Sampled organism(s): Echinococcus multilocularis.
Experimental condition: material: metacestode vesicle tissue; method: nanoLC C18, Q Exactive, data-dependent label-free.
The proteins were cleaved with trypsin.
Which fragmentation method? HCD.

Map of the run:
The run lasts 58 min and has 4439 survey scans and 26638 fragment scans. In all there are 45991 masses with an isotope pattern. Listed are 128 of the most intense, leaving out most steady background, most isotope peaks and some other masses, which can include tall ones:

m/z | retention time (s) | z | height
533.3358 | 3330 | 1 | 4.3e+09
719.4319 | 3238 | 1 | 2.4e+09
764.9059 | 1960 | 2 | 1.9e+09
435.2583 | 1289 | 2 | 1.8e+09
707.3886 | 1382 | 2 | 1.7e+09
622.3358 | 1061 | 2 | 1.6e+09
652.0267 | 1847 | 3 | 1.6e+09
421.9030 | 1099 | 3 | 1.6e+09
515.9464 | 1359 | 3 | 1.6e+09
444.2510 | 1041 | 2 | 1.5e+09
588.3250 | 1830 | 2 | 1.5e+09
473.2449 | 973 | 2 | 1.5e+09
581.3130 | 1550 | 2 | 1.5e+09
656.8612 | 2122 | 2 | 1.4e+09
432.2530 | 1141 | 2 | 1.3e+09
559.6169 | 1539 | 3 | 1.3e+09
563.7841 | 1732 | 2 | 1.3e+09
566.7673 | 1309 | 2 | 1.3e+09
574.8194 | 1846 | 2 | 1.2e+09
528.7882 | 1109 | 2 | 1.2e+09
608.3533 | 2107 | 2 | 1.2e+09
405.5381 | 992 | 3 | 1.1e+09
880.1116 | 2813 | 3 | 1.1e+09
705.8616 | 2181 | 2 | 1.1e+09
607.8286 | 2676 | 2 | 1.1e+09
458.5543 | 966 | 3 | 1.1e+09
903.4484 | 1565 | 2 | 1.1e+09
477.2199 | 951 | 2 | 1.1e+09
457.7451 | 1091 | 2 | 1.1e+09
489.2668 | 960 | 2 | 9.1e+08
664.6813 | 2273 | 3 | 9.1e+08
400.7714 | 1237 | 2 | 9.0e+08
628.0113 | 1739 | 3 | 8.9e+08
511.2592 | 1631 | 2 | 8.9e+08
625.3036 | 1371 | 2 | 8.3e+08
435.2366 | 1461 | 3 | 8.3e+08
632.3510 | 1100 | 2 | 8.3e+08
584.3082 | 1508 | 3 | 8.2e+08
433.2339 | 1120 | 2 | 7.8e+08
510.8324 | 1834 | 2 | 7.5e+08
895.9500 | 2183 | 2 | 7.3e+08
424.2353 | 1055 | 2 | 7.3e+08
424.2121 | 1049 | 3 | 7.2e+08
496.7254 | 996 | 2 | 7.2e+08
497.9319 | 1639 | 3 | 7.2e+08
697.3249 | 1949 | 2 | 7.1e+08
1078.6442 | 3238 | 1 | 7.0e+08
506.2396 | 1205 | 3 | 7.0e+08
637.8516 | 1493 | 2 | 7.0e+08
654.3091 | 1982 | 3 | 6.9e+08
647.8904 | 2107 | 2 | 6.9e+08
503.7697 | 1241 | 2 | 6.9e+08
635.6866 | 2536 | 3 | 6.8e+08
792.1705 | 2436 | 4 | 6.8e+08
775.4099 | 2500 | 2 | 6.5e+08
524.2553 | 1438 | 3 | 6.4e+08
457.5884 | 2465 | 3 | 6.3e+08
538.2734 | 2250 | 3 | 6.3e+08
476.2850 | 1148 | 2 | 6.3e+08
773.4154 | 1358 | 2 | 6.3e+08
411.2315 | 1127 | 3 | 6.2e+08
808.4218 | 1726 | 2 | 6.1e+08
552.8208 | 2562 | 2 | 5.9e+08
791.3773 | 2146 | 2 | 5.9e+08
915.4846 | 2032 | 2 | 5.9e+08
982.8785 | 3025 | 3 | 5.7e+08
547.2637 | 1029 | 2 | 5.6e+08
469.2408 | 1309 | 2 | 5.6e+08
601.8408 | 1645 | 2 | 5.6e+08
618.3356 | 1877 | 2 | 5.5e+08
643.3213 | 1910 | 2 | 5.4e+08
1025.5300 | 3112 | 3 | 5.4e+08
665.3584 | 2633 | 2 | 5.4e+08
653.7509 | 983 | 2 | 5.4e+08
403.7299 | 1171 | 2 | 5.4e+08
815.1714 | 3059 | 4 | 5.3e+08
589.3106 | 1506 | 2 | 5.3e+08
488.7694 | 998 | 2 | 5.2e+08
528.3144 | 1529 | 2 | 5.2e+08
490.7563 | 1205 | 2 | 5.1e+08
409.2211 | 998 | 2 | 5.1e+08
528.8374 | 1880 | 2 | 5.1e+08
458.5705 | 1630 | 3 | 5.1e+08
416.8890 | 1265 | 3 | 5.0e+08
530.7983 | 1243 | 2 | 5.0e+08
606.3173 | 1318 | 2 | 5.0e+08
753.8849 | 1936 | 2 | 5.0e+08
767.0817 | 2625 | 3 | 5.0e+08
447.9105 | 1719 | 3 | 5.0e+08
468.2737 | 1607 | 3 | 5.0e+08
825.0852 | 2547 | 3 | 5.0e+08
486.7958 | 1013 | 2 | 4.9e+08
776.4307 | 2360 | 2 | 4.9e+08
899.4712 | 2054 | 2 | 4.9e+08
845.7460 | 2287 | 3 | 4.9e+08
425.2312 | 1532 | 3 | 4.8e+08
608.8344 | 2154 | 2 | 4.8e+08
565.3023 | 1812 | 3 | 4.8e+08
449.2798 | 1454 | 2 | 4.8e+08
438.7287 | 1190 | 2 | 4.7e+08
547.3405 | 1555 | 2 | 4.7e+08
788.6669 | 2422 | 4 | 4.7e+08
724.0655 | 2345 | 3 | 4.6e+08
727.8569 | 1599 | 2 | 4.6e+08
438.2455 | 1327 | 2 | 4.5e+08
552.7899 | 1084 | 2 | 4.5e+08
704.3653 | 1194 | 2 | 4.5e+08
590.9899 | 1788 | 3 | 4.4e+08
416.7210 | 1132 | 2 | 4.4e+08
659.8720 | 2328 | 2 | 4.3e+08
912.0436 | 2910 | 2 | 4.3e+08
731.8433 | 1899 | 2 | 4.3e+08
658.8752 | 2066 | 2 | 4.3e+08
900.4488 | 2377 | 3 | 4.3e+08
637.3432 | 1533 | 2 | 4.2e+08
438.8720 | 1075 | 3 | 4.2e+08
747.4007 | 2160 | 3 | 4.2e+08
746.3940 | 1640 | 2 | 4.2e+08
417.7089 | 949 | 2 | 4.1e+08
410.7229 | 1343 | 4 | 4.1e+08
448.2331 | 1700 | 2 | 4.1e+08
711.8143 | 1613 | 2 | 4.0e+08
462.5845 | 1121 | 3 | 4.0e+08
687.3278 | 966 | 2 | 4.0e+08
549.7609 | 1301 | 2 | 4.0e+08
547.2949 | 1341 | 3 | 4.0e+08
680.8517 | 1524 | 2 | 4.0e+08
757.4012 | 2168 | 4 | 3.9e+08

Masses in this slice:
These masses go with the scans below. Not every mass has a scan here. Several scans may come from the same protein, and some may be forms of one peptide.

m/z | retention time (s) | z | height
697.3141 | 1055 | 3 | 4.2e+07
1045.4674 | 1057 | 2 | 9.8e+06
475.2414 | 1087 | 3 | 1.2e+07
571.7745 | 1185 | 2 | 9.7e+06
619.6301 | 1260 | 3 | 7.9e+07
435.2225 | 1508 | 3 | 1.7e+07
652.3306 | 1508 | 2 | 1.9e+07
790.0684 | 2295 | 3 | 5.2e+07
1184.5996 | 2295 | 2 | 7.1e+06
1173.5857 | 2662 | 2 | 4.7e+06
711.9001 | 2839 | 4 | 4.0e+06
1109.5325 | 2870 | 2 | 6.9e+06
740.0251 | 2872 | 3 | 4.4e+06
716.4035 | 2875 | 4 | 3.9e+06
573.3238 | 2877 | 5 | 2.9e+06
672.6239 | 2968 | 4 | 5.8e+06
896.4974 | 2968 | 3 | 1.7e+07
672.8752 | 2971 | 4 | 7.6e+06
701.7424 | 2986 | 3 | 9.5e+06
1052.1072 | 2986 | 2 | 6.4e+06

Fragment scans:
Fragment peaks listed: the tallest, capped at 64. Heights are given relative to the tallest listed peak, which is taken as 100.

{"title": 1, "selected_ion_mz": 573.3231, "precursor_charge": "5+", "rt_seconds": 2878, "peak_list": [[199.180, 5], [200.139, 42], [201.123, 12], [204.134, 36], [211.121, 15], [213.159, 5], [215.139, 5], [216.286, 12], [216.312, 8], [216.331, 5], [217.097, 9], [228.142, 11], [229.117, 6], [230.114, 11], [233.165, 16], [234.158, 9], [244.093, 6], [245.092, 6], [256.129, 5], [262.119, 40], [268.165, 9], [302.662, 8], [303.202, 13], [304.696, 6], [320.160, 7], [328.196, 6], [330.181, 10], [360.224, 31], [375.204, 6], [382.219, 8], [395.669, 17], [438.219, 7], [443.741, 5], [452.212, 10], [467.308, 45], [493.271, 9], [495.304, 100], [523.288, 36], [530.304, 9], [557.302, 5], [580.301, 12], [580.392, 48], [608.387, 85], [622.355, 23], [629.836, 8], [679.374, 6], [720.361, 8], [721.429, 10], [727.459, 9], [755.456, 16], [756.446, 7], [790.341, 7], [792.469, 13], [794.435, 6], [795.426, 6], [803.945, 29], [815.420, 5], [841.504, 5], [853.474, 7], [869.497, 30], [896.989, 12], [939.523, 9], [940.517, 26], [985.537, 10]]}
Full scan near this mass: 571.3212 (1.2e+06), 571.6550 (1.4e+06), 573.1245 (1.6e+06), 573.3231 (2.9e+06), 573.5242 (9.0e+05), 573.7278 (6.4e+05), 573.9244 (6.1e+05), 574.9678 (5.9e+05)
Ions assigned: 201.123 [int IS] | 204.134 [y2+] | 211.121 [b2-NH3+] | 228.142 [b2+] | 262.119 [int FN] | 268.165 [int PGL] | 303.202 [y3+] | 304.696 [b6++] | 320.160 [int VYG] | 360.224 [y4+] | 375.204 [int IFN] | 382.219 [b4+] | 467.308 [a5+] | 495.304 [b5+] | 523.288 [y5+] | 580.392 [a6+] | 608.387 [b6+] | 622.355 [y6+] | 721.429 [y7+] | 727.459 [a7+] | 755.456 [b7+] | 792.469 [y8+] | 795.426 [y15-NH3++] | 803.945 [y15++] | 841.504 [a8+] | 853.474 [y16++] | 869.497 [b8+] | 896.989 [y17++] | 939.523 [y9+] | 940.517 [y18++]
Best match: ARPGLIFNISSVGGLRHFFAVVYGVGK with an M+1 precursor
Reliability: 98%

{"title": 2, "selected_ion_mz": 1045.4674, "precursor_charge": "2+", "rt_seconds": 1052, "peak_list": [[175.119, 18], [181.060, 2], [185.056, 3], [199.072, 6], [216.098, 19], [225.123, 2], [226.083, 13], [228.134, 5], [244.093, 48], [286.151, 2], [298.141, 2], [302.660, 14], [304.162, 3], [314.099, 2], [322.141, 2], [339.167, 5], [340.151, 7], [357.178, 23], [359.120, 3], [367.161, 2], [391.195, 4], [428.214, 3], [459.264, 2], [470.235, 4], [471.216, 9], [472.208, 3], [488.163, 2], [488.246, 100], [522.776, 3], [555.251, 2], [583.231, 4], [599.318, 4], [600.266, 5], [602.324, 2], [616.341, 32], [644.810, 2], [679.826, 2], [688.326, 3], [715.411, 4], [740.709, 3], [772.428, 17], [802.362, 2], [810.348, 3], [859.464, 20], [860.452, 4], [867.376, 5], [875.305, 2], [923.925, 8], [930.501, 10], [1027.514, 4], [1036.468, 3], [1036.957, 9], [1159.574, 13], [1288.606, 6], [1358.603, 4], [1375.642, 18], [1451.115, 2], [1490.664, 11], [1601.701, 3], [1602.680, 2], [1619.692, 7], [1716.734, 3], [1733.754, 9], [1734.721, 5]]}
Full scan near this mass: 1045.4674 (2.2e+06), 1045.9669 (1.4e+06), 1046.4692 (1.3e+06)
Ions assigned: 175.119 [y1+] | 216.098 [a2+] | 226.083 [b2-H2O+] | 228.134 [int LN] | 244.093 [b2+] | 286.151 [y2-H2O+] | 304.162 [y2+] | 339.167 [b3-H2O+] | 340.151 [b3-NH3+] | 357.178 [b3+] | 359.120 [int NED] | 391.195 [y3+] | 470.235 [y4-H2O+] | 471.216 [b4+] | 488.246 [y4+] | 522.776 [y10++] | 583.231 [b5-NH3+] | 599.318 [y5-NH3+] | 600.266 [b5+] | 616.341 [y5+] | 644.810 [y12++] | 688.326 [y13++] | 715.411 [y6+] | 772.428 [y7+] | 810.348 [y15++] | 859.464 [y8+] | 867.376 [y16++] | 923.925 [y17++] | 930.501 [y9+] | 1027.514 [y10-NH3+] | 1036.468 [precursor-H2O++] | 1036.957 [precursor-NH3++] | 1159.574 [y11+] | 1288.606 [y12+] | 1358.603 [y13-NH3+] | 1375.642 [y13+] | 1490.664 [y14+] | 1601.701 [y15-H2O+] | 1602.680 [b15+] | 1619.692 [y15+] | 1716.734 [y16-NH3+] | 1733.754 [y16+]
Best match: NELNEDSEDNASGVKPSER
Reliability: 99%

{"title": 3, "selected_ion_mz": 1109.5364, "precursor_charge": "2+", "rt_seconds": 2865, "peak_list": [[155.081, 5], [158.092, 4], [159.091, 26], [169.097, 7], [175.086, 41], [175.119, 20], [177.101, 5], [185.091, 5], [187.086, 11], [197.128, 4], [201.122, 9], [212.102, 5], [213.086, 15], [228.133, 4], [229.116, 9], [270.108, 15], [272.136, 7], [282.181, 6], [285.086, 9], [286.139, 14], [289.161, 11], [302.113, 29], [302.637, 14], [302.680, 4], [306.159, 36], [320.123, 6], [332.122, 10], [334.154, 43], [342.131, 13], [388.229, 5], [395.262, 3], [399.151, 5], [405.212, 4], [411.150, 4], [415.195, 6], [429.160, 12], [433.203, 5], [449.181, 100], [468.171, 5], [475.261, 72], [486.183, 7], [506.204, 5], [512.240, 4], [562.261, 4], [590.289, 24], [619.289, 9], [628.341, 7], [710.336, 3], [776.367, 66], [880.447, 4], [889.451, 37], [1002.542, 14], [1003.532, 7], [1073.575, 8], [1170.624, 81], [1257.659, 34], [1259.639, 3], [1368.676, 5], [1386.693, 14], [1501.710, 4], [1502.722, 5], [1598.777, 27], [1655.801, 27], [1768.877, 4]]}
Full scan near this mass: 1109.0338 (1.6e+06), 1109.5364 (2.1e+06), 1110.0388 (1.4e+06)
Ions assigned: 155.081 [int GP] | 158.092 [y1-NH3+] | 159.091 [imm(W)] | 169.097 [int PA] | 175.119 [y1+] | 185.091 [int SP] | 201.122 [int DL-CO] | 213.086 [int PD] | 229.116 [int DL] | 270.108 [int GPD] | 272.136 [y2-NH3+] | 282.181 [int PAL] | 286.139 [int DLG] | 289.161 [y2+] | 302.113 [int WD] | 306.159 [a2+] | 334.154 [b2+] | 342.131 [int PDE] | 388.229 [y3+] | 395.262 [int PALI] | 399.151 [int GPDE] | 415.195 [int WDL] | 429.160 [int PDES] | 449.181 [b3+] | 475.261 [y4+] | 562.261 [b4+] | 590.289 [y5+] | 619.289 [b5+] | 776.367 [y6+] | 889.451 [y7+] | 1002.542 [y8+] | 1073.575 [y9+] | 1170.624 [y10+] | 1257.659 [y11+] | 1368.676 [y12-H2O+] | 1386.693 [y12+] | 1501.710 [y13+] | 1502.722 [y13+ iso1] | 1598.777 [y14+] | 1655.801 [y15+] | 1768.877 [y16+]
Best match: FWDLGPDESPALIWDSVNR with an M+1 precursor
Reliability: 99%

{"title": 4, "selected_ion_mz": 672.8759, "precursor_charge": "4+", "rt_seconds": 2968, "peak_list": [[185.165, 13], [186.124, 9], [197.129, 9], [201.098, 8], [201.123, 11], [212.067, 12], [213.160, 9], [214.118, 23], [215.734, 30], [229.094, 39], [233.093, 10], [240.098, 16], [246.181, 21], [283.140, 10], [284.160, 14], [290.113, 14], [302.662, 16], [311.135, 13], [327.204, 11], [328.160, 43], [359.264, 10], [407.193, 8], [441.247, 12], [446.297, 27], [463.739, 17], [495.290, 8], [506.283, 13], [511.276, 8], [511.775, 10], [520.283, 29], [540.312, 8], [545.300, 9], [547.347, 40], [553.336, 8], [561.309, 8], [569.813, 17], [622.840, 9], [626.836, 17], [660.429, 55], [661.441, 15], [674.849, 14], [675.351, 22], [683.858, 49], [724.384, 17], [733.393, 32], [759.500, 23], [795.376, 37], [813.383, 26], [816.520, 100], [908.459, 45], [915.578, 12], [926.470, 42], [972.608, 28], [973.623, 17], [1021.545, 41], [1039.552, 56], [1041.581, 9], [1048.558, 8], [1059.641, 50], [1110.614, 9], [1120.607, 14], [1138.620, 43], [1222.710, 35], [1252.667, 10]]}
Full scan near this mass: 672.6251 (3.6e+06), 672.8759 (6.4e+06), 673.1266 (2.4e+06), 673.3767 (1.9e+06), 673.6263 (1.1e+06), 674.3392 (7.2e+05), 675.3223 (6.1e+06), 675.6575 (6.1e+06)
Ions assigned: 185.165 [int LV-CO] | 186.124 [int VN-CO] | 201.098 [int NN-CO] | 201.123 [int SI] | 213.160 [int LV] | 214.118 [int VN] | 229.094 [int NN] | 240.098 [b2-H2O+] | 246.181 [y2+] | 327.204 [int LVN] | 328.160 [int VNN] | 359.264 [y3+] | 407.193 [b7++] | 441.247 [int LVNN] | 446.297 [y4+] | 463.739 [b8++] | 511.276 [b9-H2O++] | 511.775 [b9-H2O++ iso1] | 520.283 [b9++] | 547.347 [y5+] | 569.813 [b10++] | 626.836 [b11++] | 660.429 [y6+] | 674.849 [b12-H2O++] | 675.351 [b12-NH3++] | 683.858 [b12++] | 724.384 [b13-H2O++] | 733.393 [b13++] | 759.500 [y7+] | 795.376 [b7-H2O+] | 813.383 [b7+] | 816.520 [y8+] | 908.459 [b8-H2O+] | 915.578 [y9+] | 926.470 [b8+] | 972.608 [y10+] | 1021.545 [b9-H2O+] | 1039.552 [b9+] | 1059.641 [y11+] | 1120.607 [b10-H2O+] | 1138.620 [b10+] | 1222.710 [y12+] | 1252.667 [b11+]
Best match: EQNGRLDILVNNVYSGVGVLTSIVK with an M+1 precursor
Reliability: 99%

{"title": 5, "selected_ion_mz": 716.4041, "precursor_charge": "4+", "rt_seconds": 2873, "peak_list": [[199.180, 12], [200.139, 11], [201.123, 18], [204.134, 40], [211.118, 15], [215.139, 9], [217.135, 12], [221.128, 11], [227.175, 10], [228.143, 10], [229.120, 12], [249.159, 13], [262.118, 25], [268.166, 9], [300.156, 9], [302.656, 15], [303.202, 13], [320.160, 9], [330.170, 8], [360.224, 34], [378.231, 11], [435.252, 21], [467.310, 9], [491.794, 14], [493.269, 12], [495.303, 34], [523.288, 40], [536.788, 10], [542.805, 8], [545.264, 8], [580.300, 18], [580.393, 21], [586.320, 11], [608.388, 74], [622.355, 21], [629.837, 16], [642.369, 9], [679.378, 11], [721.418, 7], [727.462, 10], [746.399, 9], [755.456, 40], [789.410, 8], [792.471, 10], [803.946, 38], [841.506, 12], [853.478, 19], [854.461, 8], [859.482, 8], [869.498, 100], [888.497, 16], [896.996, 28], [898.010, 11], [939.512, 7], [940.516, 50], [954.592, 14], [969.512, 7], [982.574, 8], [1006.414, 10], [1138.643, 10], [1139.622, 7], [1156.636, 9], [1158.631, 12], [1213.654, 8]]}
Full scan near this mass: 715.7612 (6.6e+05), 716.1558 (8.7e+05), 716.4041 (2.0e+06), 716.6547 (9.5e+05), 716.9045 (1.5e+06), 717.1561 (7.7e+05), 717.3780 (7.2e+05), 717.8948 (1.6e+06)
Ions assigned: 199.180 [int LI-CO] | 201.123 [int IS] | 204.134 [y2+] | 211.118 [b2-NH3+] | 227.175 [int LI] | 228.143 [b2+] | 262.118 [int FN] | 268.166 [int PGL] | 303.202 [y3+] | 320.160 [int VYG] | 360.224 [y4+] | 378.231 [b7++] | 435.252 [b8++] | 467.310 [a5+] | 491.794 [b9++] | 495.303 [b5+] | 523.288 [y5+] | 580.393 [a6+] | 608.388 [b6+] | 622.355 [y6+] | 721.418 [y7+] | 727.462 [a7+] | 755.456 [b7+] | 803.946 [y15++] | 841.506 [a8+] | 853.478 [y16++] | 869.498 [b8+] | 888.497 [b17++] | 896.996 [y17++] | 940.516 [y18++] | 954.592 [a9+] | 982.574 [b9+] | 1138.643 [b11-H2O+] | 1139.622 [b11-NH3+] | 1156.636 [b11+]
Best match: ARPGLIFNISSVGGLRHFFAVVYGVGK with an M+1 precursor
Reliability: 99%

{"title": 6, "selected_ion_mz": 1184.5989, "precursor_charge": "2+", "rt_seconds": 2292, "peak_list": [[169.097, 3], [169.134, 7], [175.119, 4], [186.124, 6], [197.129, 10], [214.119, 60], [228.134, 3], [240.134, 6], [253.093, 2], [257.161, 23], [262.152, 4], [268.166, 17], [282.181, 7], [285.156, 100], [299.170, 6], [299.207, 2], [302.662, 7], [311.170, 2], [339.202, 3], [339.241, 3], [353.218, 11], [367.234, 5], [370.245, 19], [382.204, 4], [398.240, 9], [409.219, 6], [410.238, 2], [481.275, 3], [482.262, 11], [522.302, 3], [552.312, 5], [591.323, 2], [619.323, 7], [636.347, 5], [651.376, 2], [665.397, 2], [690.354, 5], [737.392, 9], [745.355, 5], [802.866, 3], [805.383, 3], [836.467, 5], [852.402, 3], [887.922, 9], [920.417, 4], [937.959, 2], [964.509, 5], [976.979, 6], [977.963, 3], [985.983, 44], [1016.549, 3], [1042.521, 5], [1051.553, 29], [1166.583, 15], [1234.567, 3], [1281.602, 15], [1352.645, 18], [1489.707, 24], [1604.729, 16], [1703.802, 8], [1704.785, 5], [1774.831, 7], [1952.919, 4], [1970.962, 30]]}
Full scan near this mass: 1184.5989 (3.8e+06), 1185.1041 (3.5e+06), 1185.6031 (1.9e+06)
Ions assigned: 169.134 [int PV-CO] | 175.119 [y1+] | 186.124 [a3+] | 197.129 [int PV] | 214.119 [b3+] | 228.134 [int QV] | 253.093 [int DH] | 257.161 [a4+] | 262.152 [y2+] | 268.166 [int PVA] | 282.181 [int AIP] | 285.156 [b4+] | 367.234 [int PVAV] | 370.245 [a5+] | 398.240 [b5+] | 409.219 [y3+] | 482.262 [int PVAVD] | 522.302 [y4+] | 619.323 [y5-NH3+] | 636.347 [y5+] | 665.397 [b8+] | 737.392 [y6+] | 745.355 [y13++] | 802.866 [y14++] | 836.467 [y7+] | 852.402 [y15++] | 887.922 [y16++] | 964.509 [y8+] | 976.979 [y18-H2O++] | 985.983 [y18++] | 1016.549 [b11+] | 1042.521 [y19++] | 1051.553 [y9+] | 1166.583 [y10+] | 1281.602 [y11+] | 1352.645 [y12+] | 1489.707 [y13+] | 1604.729 [y14+] | 1703.802 [y15+] | 1774.831 [y16+] | 1970.962 [y18+]
Best match: GGVAIPVAVDHADDSQVTNLFSR
Reliability: 99%

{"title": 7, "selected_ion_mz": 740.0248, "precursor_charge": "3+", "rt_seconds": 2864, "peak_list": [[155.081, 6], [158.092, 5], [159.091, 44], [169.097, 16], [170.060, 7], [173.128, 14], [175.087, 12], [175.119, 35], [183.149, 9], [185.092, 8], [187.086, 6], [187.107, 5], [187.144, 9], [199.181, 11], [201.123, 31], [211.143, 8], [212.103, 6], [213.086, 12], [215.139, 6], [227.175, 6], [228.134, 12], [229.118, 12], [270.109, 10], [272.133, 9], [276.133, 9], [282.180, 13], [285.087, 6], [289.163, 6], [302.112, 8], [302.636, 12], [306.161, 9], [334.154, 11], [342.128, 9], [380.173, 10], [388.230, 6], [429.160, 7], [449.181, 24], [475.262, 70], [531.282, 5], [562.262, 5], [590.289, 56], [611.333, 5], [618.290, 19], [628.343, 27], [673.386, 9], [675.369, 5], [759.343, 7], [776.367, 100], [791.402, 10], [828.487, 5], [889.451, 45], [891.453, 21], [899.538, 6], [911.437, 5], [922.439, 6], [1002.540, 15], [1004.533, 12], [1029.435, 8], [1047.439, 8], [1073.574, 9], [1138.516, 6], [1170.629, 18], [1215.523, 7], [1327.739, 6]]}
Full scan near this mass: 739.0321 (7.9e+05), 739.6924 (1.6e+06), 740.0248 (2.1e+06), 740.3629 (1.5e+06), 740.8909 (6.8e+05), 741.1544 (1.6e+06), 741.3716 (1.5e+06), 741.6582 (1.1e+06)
Ions assigned: 155.081 [int GP] | 158.092 [y1-NH3+] | 159.091 [imm(W)] | 169.097 [int PA] | 175.119 [y1+] | 185.092 [int SP] | 187.107 [int SV] | 199.181 [int LI-CO] | 201.123 [int DL-CO] | 213.086 [int PD] | 227.175 [int LI] | 229.118 [int DL] | 270.109 [int GPD] | 272.133 [y2-NH3+] | 282.180 [int PAL] | 289.163 [y2+] | 302.112 [int WD] | 306.161 [a2+] | 334.154 [b2+] | 342.128 [int PDE] | 380.173 [y6-NH3++] | 388.230 [y3+] | 429.160 [int PDES] | 449.181 [b3+] | 475.262 [y4+] | 562.262 [b4+] | 590.289 [y5+] | 759.343 [y6-NH3+] | 776.367 [y6+] | 889.451 [y7+] | 1002.540 [y8+] | 1029.435 [b9-H2O+] | 1047.439 [b9+] | 1073.574 [y9+] | 1170.629 [y10+] | 1215.523 [b11+]
Best match: FWDLGPDESPALIWDSVNR with an M+1 precursor
Reliability: 99%

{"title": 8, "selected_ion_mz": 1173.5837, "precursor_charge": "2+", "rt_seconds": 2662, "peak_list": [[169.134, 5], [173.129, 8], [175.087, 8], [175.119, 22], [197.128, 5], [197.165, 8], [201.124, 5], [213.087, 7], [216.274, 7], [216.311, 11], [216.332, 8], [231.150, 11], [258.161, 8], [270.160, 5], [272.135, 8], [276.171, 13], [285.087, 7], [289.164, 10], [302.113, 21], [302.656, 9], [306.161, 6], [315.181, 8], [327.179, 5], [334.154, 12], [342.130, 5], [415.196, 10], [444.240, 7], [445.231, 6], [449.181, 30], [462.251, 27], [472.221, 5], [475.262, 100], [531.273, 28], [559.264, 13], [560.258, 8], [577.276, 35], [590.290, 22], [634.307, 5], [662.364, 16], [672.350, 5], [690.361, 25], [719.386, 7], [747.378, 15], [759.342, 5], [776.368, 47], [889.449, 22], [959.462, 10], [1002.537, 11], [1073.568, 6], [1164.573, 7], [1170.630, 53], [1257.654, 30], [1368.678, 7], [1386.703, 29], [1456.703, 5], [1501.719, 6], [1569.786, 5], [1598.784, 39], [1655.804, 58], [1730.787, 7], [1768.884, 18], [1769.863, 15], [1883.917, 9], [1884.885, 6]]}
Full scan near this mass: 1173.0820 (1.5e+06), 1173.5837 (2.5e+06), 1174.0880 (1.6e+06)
Ions assigned: 175.119 [y1+] | 213.087 [int PD] | 258.161 [b2-H2O+] | 272.135 [y2-NH3+] | 276.171 [b2+] | 289.164 [y2+] | 302.113 [int WD] | 306.161 [int FW-CO] | 334.154 [int FW] | 342.130 [int PDE] | 415.196 [int WDL] | 444.240 [b3-H2O+] | 449.181 [int FWD] | 462.251 [b3+] | 472.221 [int WDLG] | 475.262 [y4+] | 559.264 [b4-H2O+] | 577.276 [b4+] | 590.290 [y5+] | 662.364 [a5+] | 672.350 [b5-H2O+] | 690.361 [b5+] | 719.386 [a6+] | 747.378 [b6+] | 759.342 [y6-NH3+] | 776.368 [y6+] | 889.449 [y7+] | 959.462 [b8+] | 1002.537 [y8+] | 1073.568 [y9+] | 1164.573 [precursor-NH3++] | 1170.630 [y10+] | 1257.654 [y11+] | 1368.678 [y12-H2O+] | 1386.703 [y12+] | 1456.703 [b13+] | 1501.719 [y13+] | 1569.786 [b14+] | 1598.784 [y14+] | 1655.804 [y15+] | 1768.884 [y16+] | 1883.917 [y17+]
Best match: KFWDLGPDESPALIWDSVNR with an M+1 precursor
Reliability: 99%

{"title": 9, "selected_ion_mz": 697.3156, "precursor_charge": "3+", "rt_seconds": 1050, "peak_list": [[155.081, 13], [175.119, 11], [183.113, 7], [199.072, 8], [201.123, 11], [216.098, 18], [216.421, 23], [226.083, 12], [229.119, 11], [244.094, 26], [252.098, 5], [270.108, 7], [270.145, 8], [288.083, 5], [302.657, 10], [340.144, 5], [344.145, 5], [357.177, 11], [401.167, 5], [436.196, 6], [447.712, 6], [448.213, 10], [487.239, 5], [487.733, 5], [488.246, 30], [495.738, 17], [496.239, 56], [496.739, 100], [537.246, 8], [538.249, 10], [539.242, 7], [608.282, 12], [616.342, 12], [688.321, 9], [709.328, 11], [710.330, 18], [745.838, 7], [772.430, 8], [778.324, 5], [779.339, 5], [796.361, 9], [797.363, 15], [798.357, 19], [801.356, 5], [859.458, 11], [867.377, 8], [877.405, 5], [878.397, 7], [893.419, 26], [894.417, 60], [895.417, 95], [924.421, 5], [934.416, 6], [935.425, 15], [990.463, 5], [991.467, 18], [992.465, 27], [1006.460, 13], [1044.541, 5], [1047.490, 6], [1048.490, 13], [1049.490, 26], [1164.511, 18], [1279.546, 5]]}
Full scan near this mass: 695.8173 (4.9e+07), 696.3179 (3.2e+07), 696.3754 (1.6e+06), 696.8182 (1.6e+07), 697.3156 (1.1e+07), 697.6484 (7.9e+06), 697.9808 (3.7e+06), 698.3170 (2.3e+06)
Same neutral mass as scan 2, in a different charge state and at about the same time. The peaks in common include scan 2's b3+, y1+, y4+, y5+, y7+, y8+, y13++ and y16++.
Ions assigned: 175.119 [y1+] | 216.098 [a2+] | 226.083 [b2-H2O+] | 244.094 [b2+] | 340.144 [b3-NH3+] | 357.177 [b3+] | 488.246 [y4+] | 616.342 [y5+] | 688.321 [y13++] | 745.838 [y14++] | 772.430 [y7+] | 801.356 [y15-H2O++] | 859.458 [y8+] | 867.377 [y16++] | 1044.541 [y10+]
Best match: NELNEDSEDNASGVKPSER
Reliability: 99%
Looks chimeric with: LDDGPPSTATC(+57.02)TR [z=2] - 229.119 [b2+] | 344.145 [b3+] | 401.167 [b4+] | 436.196 [y3+] | 537.246 [y4+] | 608.282 [y5+] | 709.328 [y6+] | 796.361 [y7+] | 893.419 [y8+] | 990.463 [y9+] | 1047.490 [y10+]

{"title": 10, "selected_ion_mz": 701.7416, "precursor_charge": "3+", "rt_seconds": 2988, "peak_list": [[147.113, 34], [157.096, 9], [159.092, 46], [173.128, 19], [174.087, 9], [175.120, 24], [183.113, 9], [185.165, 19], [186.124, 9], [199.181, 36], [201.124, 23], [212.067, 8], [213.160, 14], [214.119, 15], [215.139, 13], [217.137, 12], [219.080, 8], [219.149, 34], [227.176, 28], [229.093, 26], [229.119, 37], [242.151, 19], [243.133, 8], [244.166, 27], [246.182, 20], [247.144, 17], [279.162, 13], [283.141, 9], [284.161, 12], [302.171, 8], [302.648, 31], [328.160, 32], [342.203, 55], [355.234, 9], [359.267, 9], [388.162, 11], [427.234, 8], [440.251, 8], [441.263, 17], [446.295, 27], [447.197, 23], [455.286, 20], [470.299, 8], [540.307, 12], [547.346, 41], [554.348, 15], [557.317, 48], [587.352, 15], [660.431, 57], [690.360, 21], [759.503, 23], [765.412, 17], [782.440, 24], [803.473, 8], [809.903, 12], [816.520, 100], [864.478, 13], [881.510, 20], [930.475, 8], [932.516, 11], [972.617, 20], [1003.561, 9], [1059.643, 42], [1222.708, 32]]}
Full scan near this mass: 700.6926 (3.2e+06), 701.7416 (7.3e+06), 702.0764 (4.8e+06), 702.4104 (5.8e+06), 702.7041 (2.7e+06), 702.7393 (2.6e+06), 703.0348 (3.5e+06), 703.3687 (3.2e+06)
Ions assigned: 147.113 [y1+] | 157.096 [int GV] | 185.165 [int LV-CO] | 186.124 [int VN-CO] | 199.181 [int IL-CO] | 201.124 [a2+] | 213.160 [int LV] | 214.119 [int VN] | 215.139 [y4-NH3++] | 227.176 [int IL] | 229.093 [int NN] | 229.119 [b2+] | 246.182 [y2+] | 284.161 [int LTS-H2O] | 302.171 [int LTS] | 328.160 [int VNN] | 342.203 [b3+] | 359.267 [y3+] | 427.234 [int VNNV] | 446.295 [y4+] | 455.286 [b4+] | 547.346 [y5+] | 660.431 [y6+] | 759.503 [y7+] | 765.412 [b7-NH3+] | 782.440 [b7+] | 816.520 [y8+] | 864.478 [b8-NH3+] | 881.510 [b8+] | 972.617 [y10+] | 1059.643 [y11+] | 1222.708 [y12+]
Best match: LDILVNNVYSGVGVLTSIVK
Reliability: 99%

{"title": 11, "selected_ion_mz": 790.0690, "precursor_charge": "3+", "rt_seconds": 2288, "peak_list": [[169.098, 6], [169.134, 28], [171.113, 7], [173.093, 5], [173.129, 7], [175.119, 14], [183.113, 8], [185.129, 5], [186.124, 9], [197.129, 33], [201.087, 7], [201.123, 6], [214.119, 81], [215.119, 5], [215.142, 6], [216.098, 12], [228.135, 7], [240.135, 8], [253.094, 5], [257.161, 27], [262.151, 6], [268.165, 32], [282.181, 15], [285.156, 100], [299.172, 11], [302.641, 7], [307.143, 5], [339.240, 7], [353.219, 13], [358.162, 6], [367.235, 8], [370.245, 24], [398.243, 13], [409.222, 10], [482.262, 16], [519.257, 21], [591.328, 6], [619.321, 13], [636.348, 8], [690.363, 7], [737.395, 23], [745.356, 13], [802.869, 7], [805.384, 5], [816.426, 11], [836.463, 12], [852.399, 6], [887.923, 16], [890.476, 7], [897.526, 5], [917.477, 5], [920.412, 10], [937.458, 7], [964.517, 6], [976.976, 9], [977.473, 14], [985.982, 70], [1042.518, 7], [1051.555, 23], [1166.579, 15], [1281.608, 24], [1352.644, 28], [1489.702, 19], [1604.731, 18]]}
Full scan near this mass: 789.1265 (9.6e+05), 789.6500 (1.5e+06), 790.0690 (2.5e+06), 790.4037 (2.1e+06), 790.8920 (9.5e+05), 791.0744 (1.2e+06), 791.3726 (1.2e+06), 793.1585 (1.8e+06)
Same neutral mass as scan 6, at another charge and at about the same time. Shared peaks include scan 6's y13+, y13++, y14+, y14++, y15++, y16++, y18++ and y19++.
Ions assigned: 169.134 [int PV-CO] | 171.113 [int VA] | 173.129 [int VT-CO] | 175.119 [y1+] | 183.113 [int VT-H2O] | 185.129 [int AI] | 186.124 [a3+] | 197.129 [int PV] | 201.123 [int VT] | 214.119 [b3+] | 216.098 [int SQ] | 228.135 [int QV] | 253.094 [int DH] | 257.161 [a4+] | 262.151 [y2+] | 268.165 [int PVA] | 282.181 [int AIP] | 285.156 [b4+] | 367.235 [int PVAV] | 370.245 [a5+] | 398.243 [b5+] | 409.222 [y3+] | 482.262 [int PVAVD] | 619.321 [y5-NH3+] | 636.348 [y5+] | 737.395 [y6+] | 745.356 [y13++] | 802.869 [y14++] | 836.463 [y7+] | 852.399 [y15++] | 887.923 [y16++] | 937.458 [y17++] | 964.517 [y8+] | 976.976 [y18-H2O++] | 977.473 [y18-NH3++] | 985.982 [y18++] | 1042.518 [y19++] | 1051.555 [y9+] | 1166.579 [y10+] | 1281.608 [y11+] | 1352.644 [y12+] | 1489.702 [y13+] | 1604.731 [y14+]
Best match: GGVAIPVAVDHADDSQVTNLFSR
Reliability: 99%

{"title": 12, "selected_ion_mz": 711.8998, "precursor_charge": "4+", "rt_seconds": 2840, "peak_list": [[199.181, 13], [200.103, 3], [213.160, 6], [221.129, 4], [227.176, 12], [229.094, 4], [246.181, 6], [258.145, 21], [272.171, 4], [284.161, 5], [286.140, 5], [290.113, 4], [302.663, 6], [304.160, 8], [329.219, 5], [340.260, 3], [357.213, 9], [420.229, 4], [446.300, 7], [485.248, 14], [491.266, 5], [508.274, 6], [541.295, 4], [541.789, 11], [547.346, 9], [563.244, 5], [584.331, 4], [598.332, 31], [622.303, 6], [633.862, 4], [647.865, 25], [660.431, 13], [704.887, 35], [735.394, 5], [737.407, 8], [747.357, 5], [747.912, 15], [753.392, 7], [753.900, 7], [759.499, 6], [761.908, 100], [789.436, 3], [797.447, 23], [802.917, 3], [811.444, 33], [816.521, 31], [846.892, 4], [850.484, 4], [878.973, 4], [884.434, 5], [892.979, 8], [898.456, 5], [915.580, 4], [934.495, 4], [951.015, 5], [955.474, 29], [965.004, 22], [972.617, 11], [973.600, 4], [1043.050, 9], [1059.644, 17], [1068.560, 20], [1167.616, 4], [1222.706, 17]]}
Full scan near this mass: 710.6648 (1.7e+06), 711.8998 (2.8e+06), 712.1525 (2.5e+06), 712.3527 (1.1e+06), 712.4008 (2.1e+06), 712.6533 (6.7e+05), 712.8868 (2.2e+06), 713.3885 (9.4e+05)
Ions assigned: 199.181 [int IL-CO] | 213.160 [int LV] | 227.176 [int IL] | 229.094 [int NN] | 246.181 [y2+] | 446.300 [y4+] | 485.248 [b8++] | 508.274 [b13+++] | 541.295 [b14+++] | 541.789 [b9++] | 547.346 [y5+] | 598.332 [b10++] | 647.865 [b11++] | 660.431 [y6+] | 704.887 [b12++] | 753.392 [b13-NH3++] | 753.900 [b13-NH3++ iso1] | 759.499 [y7+] | 761.908 [b13++] | 811.444 [b14++] | 816.521 [y8+] | 892.979 [b15++] | 965.004 [b17++] | 972.617 [y10+] | 1043.050 [b19++] | 1059.644 [y11+] | 1222.706 [y12+]
Best match: REQNGRLDILVNNVYSGVGVLTSIVK with an M+1 precursor
Reliability: 99%

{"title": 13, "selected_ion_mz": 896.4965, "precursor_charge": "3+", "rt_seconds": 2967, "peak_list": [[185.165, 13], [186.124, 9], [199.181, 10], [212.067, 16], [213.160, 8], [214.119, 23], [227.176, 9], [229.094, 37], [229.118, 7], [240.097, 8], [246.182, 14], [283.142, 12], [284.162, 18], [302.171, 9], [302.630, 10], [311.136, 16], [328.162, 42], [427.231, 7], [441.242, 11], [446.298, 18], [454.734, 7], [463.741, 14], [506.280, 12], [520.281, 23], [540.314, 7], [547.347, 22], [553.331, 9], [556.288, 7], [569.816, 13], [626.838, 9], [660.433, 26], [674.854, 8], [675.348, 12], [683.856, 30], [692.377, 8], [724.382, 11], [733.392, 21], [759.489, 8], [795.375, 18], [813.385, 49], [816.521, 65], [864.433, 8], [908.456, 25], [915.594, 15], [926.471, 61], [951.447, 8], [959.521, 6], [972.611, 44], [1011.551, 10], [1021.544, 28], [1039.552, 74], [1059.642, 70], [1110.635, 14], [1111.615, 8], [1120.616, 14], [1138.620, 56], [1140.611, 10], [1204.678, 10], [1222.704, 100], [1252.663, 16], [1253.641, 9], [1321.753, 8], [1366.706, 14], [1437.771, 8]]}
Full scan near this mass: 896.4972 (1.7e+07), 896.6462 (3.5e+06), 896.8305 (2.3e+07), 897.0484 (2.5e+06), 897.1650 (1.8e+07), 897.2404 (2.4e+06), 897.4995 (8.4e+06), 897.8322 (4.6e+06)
Against scan 10, the neutral mass is about 584.26 Da heavier. The peaks in common include that scan's y4+, y5+, y6+, y7+, y8+, y10+, y11+ and y12+. Shifted by that mass: that scan's b2+ to 813.385 (b7+ here), b3+ to 926.471 (b8+ here), b4+ to 1039.552 (b9+ here), b7+ to 1366.706 (b12+ here).
Ions assigned: 185.165 [int LV-CO] | 186.124 [int VN-CO] | 199.181 [int IL-CO] | 213.160 [int LV] | 214.119 [int VN] | 227.176 [int IL] | 229.094 [int NN] | 229.118 [int LD] | 240.097 [b2-H2O+] | 246.182 [y2+] | 284.162 [int LTS-H2O] | 302.171 [int LTS] | 328.162 [int VNN] | 427.231 [int VNNV] | 446.298 [y4+] | 454.734 [b8-H2O++] | 463.741 [b8++] | 520.281 [b9++] | 547.347 [y5+] | 569.816 [b10++] | 626.838 [b11++] | 660.433 [y6+] | 674.854 [b12-H2O++] | 675.348 [b12-NH3++] | 683.856 [b12++] | 724.382 [b13-H2O++] | 733.392 [b13++] | 759.489 [y7+] | 795.375 [b7-H2O+] | 813.385 [b7+] | 816.521 [y8+] | 908.456 [b8-H2O+] | 915.594 [y9+] | 926.471 [b8+] | 972.611 [y10+] | 1021.544 [b9-H2O+] | 1039.552 [b9+] | 1059.642 [y11+] | 1110.635 [a10+] | 1120.616 [b10-H2O+] | 1138.620 [b10+] | 1222.704 [y12+] | 1252.663 [b11+] | 1366.706 [b12+]
Best match: EQNGRLDILVNNVYSGVGVLTSIVK
Reliability: 99%

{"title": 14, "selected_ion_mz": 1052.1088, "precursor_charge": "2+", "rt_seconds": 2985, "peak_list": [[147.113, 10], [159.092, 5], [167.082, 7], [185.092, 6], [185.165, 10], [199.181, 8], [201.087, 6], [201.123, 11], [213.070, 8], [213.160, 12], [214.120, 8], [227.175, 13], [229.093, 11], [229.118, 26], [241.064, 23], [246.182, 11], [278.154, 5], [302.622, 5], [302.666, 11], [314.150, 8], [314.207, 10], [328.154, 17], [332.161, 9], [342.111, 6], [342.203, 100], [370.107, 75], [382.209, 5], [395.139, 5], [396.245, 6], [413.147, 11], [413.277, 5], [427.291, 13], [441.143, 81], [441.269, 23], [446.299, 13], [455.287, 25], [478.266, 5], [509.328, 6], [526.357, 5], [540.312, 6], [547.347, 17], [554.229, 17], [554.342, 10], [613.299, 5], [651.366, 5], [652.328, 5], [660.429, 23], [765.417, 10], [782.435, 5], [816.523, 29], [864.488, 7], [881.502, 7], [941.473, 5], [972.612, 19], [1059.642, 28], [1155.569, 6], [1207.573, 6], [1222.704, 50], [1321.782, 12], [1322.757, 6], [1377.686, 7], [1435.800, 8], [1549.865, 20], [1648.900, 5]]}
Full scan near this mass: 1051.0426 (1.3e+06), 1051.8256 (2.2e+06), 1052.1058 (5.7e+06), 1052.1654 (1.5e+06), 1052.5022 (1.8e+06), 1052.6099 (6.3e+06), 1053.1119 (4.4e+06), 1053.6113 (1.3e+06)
The same neutral mass as scan 10, at another charge and at about the same time. Shared peaks include scan 10's y2+, y4+, y5+, y6+, y8+, y10+, y11+ and y12+.
Ions assigned: 147.113 [y1+] | 185.165 [int LV-CO] | 199.181 [int IL-CO] | 201.123 [a2+] | 213.160 [int LV] | 214.120 [int VN] | 227.175 [int IL] | 229.093 [int NN] | 229.118 [b2+] | 246.182 [y2+] | 314.207 [a3+] | 342.203 [b3+] | 427.291 [a4+] | 441.269 [int DILV] | 446.299 [y4+] | 455.287 [b4+] | 547.347 [y5+] | 651.366 [b6-NH3+] | 660.429 [y6+] | 765.417 [b7-NH3+] | 782.435 [b7+] | 816.523 [y8+] | 864.488 [b8-NH3+] | 881.502 [b8+] | 972.612 [y10+] | 1059.642 [y11+] | 1222.704 [y12+] | 1321.782 [y13+] | 1549.865 [y15+]
Best match: LDILVNNVYSGVGVLTSIVK
Reliability: 99%

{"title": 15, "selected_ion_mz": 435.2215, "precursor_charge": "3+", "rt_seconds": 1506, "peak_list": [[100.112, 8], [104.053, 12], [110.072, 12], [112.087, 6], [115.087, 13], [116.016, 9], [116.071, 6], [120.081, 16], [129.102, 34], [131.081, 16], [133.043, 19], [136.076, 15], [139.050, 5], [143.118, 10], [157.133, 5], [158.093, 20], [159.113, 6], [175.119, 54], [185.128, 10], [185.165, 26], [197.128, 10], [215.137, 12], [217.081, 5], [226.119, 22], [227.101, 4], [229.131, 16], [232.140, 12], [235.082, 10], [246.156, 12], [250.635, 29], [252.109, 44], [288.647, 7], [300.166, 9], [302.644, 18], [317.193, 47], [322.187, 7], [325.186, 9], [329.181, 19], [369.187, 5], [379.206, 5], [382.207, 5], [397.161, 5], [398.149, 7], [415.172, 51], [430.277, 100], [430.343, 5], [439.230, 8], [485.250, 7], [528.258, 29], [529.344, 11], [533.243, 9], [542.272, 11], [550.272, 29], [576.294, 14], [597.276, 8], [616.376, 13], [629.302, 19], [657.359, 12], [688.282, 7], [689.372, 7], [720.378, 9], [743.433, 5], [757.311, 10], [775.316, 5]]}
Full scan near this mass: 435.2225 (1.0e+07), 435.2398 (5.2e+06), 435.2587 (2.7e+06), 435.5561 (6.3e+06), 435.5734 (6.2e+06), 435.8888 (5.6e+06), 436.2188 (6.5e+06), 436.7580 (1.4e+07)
Ions assigned: 110.072 [imm(H)] | 112.087 [imm(R-NH3)] | 133.043 [imm(C(cam))] | 136.076 [imm(Y)] | 157.133 [int LA-CO] | 158.093 [y1-NH3+] | 175.119 [y1+] | 185.128 [int LA] | 229.131 [y2-NH3+] | 235.082 [b2-NH3+] | 246.156 [y2+] | 252.109 [b2+] | 300.166 [y3-NH3+] | 317.193 [y3+] | 397.161 [b3-H2O+] | 398.149 [b3-NH3+] | 415.172 [b3+] | 430.277 [y4+] | 528.258 [b4+] | 529.344 [y5+] | 616.376 [y6+] | 688.282 [b5+] | 757.311 [b6-H2O+] | 775.316 [b6+]
Best match: NHYIC(+57.02)SVLAAR
Reliability: 90%
Looks chimeric with: MKPQVGINGFGR [z=3] - 232.140 [y2+] | 379.206 [y3+] | 485.250 [b4+] | 550.272 [y5+] | 720.378 [y7+]

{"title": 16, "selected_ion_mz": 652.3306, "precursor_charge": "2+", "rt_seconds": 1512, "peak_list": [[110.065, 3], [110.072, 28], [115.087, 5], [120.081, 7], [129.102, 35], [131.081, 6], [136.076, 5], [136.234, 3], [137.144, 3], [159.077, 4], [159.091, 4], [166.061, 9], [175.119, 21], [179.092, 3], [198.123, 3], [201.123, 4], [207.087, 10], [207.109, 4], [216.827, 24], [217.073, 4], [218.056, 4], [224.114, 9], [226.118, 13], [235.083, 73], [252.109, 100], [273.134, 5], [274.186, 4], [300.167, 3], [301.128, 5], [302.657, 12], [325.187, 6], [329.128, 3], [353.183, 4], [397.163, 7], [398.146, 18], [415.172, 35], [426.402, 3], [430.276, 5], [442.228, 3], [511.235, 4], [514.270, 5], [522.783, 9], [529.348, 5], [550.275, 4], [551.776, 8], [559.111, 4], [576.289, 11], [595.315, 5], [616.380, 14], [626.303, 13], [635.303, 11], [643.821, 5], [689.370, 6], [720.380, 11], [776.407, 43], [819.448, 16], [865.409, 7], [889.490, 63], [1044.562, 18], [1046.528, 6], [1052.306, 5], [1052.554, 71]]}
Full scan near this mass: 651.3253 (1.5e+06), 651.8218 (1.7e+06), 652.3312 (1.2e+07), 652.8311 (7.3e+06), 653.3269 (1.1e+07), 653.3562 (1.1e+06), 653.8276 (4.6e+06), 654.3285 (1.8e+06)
Same neutral mass as scan 15, in a different charge state and at about the same time. Shared peaks include that scan's b2+, b3+, y1+, y4+, y5+ and y6+.
Ions assigned: 110.072 [imm(H)] | 136.076 [imm(Y)] | 175.119 [y1+] | 224.114 [a2+] | 235.083 [b2-NH3+] | 252.109 [b2+] | 273.134 [int HY-CO] | 300.167 [y3-NH3+] | 301.128 [int HY] | 397.163 [b3-H2O+] | 398.146 [b3-NH3+] | 415.172 [b3+] | 430.276 [y4+] | 511.235 [b4-NH3+] | 529.348 [y5+] | 595.315 [y10++] | 616.380 [y6+] | 643.821 [precursor-NH3++] | 776.407 [y7+] | 889.490 [y8+] | 1052.554 [y9+]
Best match: NHYIC(+57.02)SVLAAR
Reliability: 99%
Looks chimeric with: MKPQVGINGFGR [z=2] - 550.275 [y5+] | 720.380 [y7+] | 819.448 [y8+] | 1044.562 [y10+]

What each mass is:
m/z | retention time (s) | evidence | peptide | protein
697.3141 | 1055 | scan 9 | NELNEDSEDNASGVKPSER | Dehydrogenase:reductase SDR family (A0A068XWW4)
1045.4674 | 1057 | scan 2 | NELNEDSEDNASGVKPSER | Dehydrogenase:reductase SDR family (A0A068XWW4)
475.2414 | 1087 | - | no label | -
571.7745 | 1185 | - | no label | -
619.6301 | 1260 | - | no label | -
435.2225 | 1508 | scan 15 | NHYIC(+57.02)SVLAAR | Dehydrogenase:reductase SDR family (A0A068XWW4)
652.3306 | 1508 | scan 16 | NHYIC(+57.02)SVLAAR | Dehydrogenase:reductase SDR family (A0A068XWW4)
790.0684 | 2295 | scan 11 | GGVAIPVAVDHADDSQVTNLFSR | Dehydrogenase:reductase SDR family (A0A068XWW4)
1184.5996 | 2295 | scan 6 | GGVAIPVAVDHADDSQVTNLFSR | Dehydrogenase:reductase SDR family (A0A068XWW4)
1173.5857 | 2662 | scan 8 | KFWDLGPDESPALIWDSVNR with an M+1 precursor | Dehydrogenase:reductase SDR family (A0A068XWW4)
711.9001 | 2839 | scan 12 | REQNGRLDILVNNVYSGVGVLTSIVK with an M+1 precursor | Dehydrogenase:reductase SDR family (A0A068XWW4)
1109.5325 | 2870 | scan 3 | FWDLGPDESPALIWDSVNR with an M+1 precursor | Dehydrogenase:reductase SDR family (A0A068XWW4)
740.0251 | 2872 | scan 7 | FWDLGPDESPALIWDSVNR with an M+1 precursor | Dehydrogenase:reductase SDR family (A0A068XWW4)
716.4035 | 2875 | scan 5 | ARPGLIFNISSVGGLRHFFAVVYGVGK with an M+1 precursor | Dehydrogenase:reductase SDR family (A0A068XWW4)
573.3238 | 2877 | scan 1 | ARPGLIFNISSVGGLRHFFAVVYGVGK with an M+1 precursor | Dehydrogenase:reductase SDR family (A0A068XWW4)
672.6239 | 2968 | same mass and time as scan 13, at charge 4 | EQNGRLDILVNNVYSGVGVLTSIVK | Dehydrogenase:reductase SDR family (A0A068XWW4)
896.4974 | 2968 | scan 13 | EQNGRLDILVNNVYSGVGVLTSIVK | Dehydrogenase:reductase SDR family (A0A068XWW4)
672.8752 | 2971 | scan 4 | EQNGRLDILVNNVYSGVGVLTSIVK with an M+1 precursor | Dehydrogenase:reductase SDR family (A0A068XWW4)
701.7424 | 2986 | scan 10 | LDILVNNVYSGVGVLTSIVK | Dehydrogenase:reductase SDR family (A0A068XWW4)
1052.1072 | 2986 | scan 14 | LDILVNNVYSGVGVLTSIVK | Dehydrogenase:reductase SDR family (A0A068XWW4)

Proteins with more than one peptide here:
- Scans 1, 2, 3, 4, 5, 6, 7, 8, 9, 10, 11, 12, 13, 14, 15 and 16: 9 peptides of Dehydrogenase:reductase SDR family (EmuJ_000410100, A0A068XWW4). These scans cover residues 129-151, 154-179, 183-202, 207-217 and 224-269 of its 412 residues.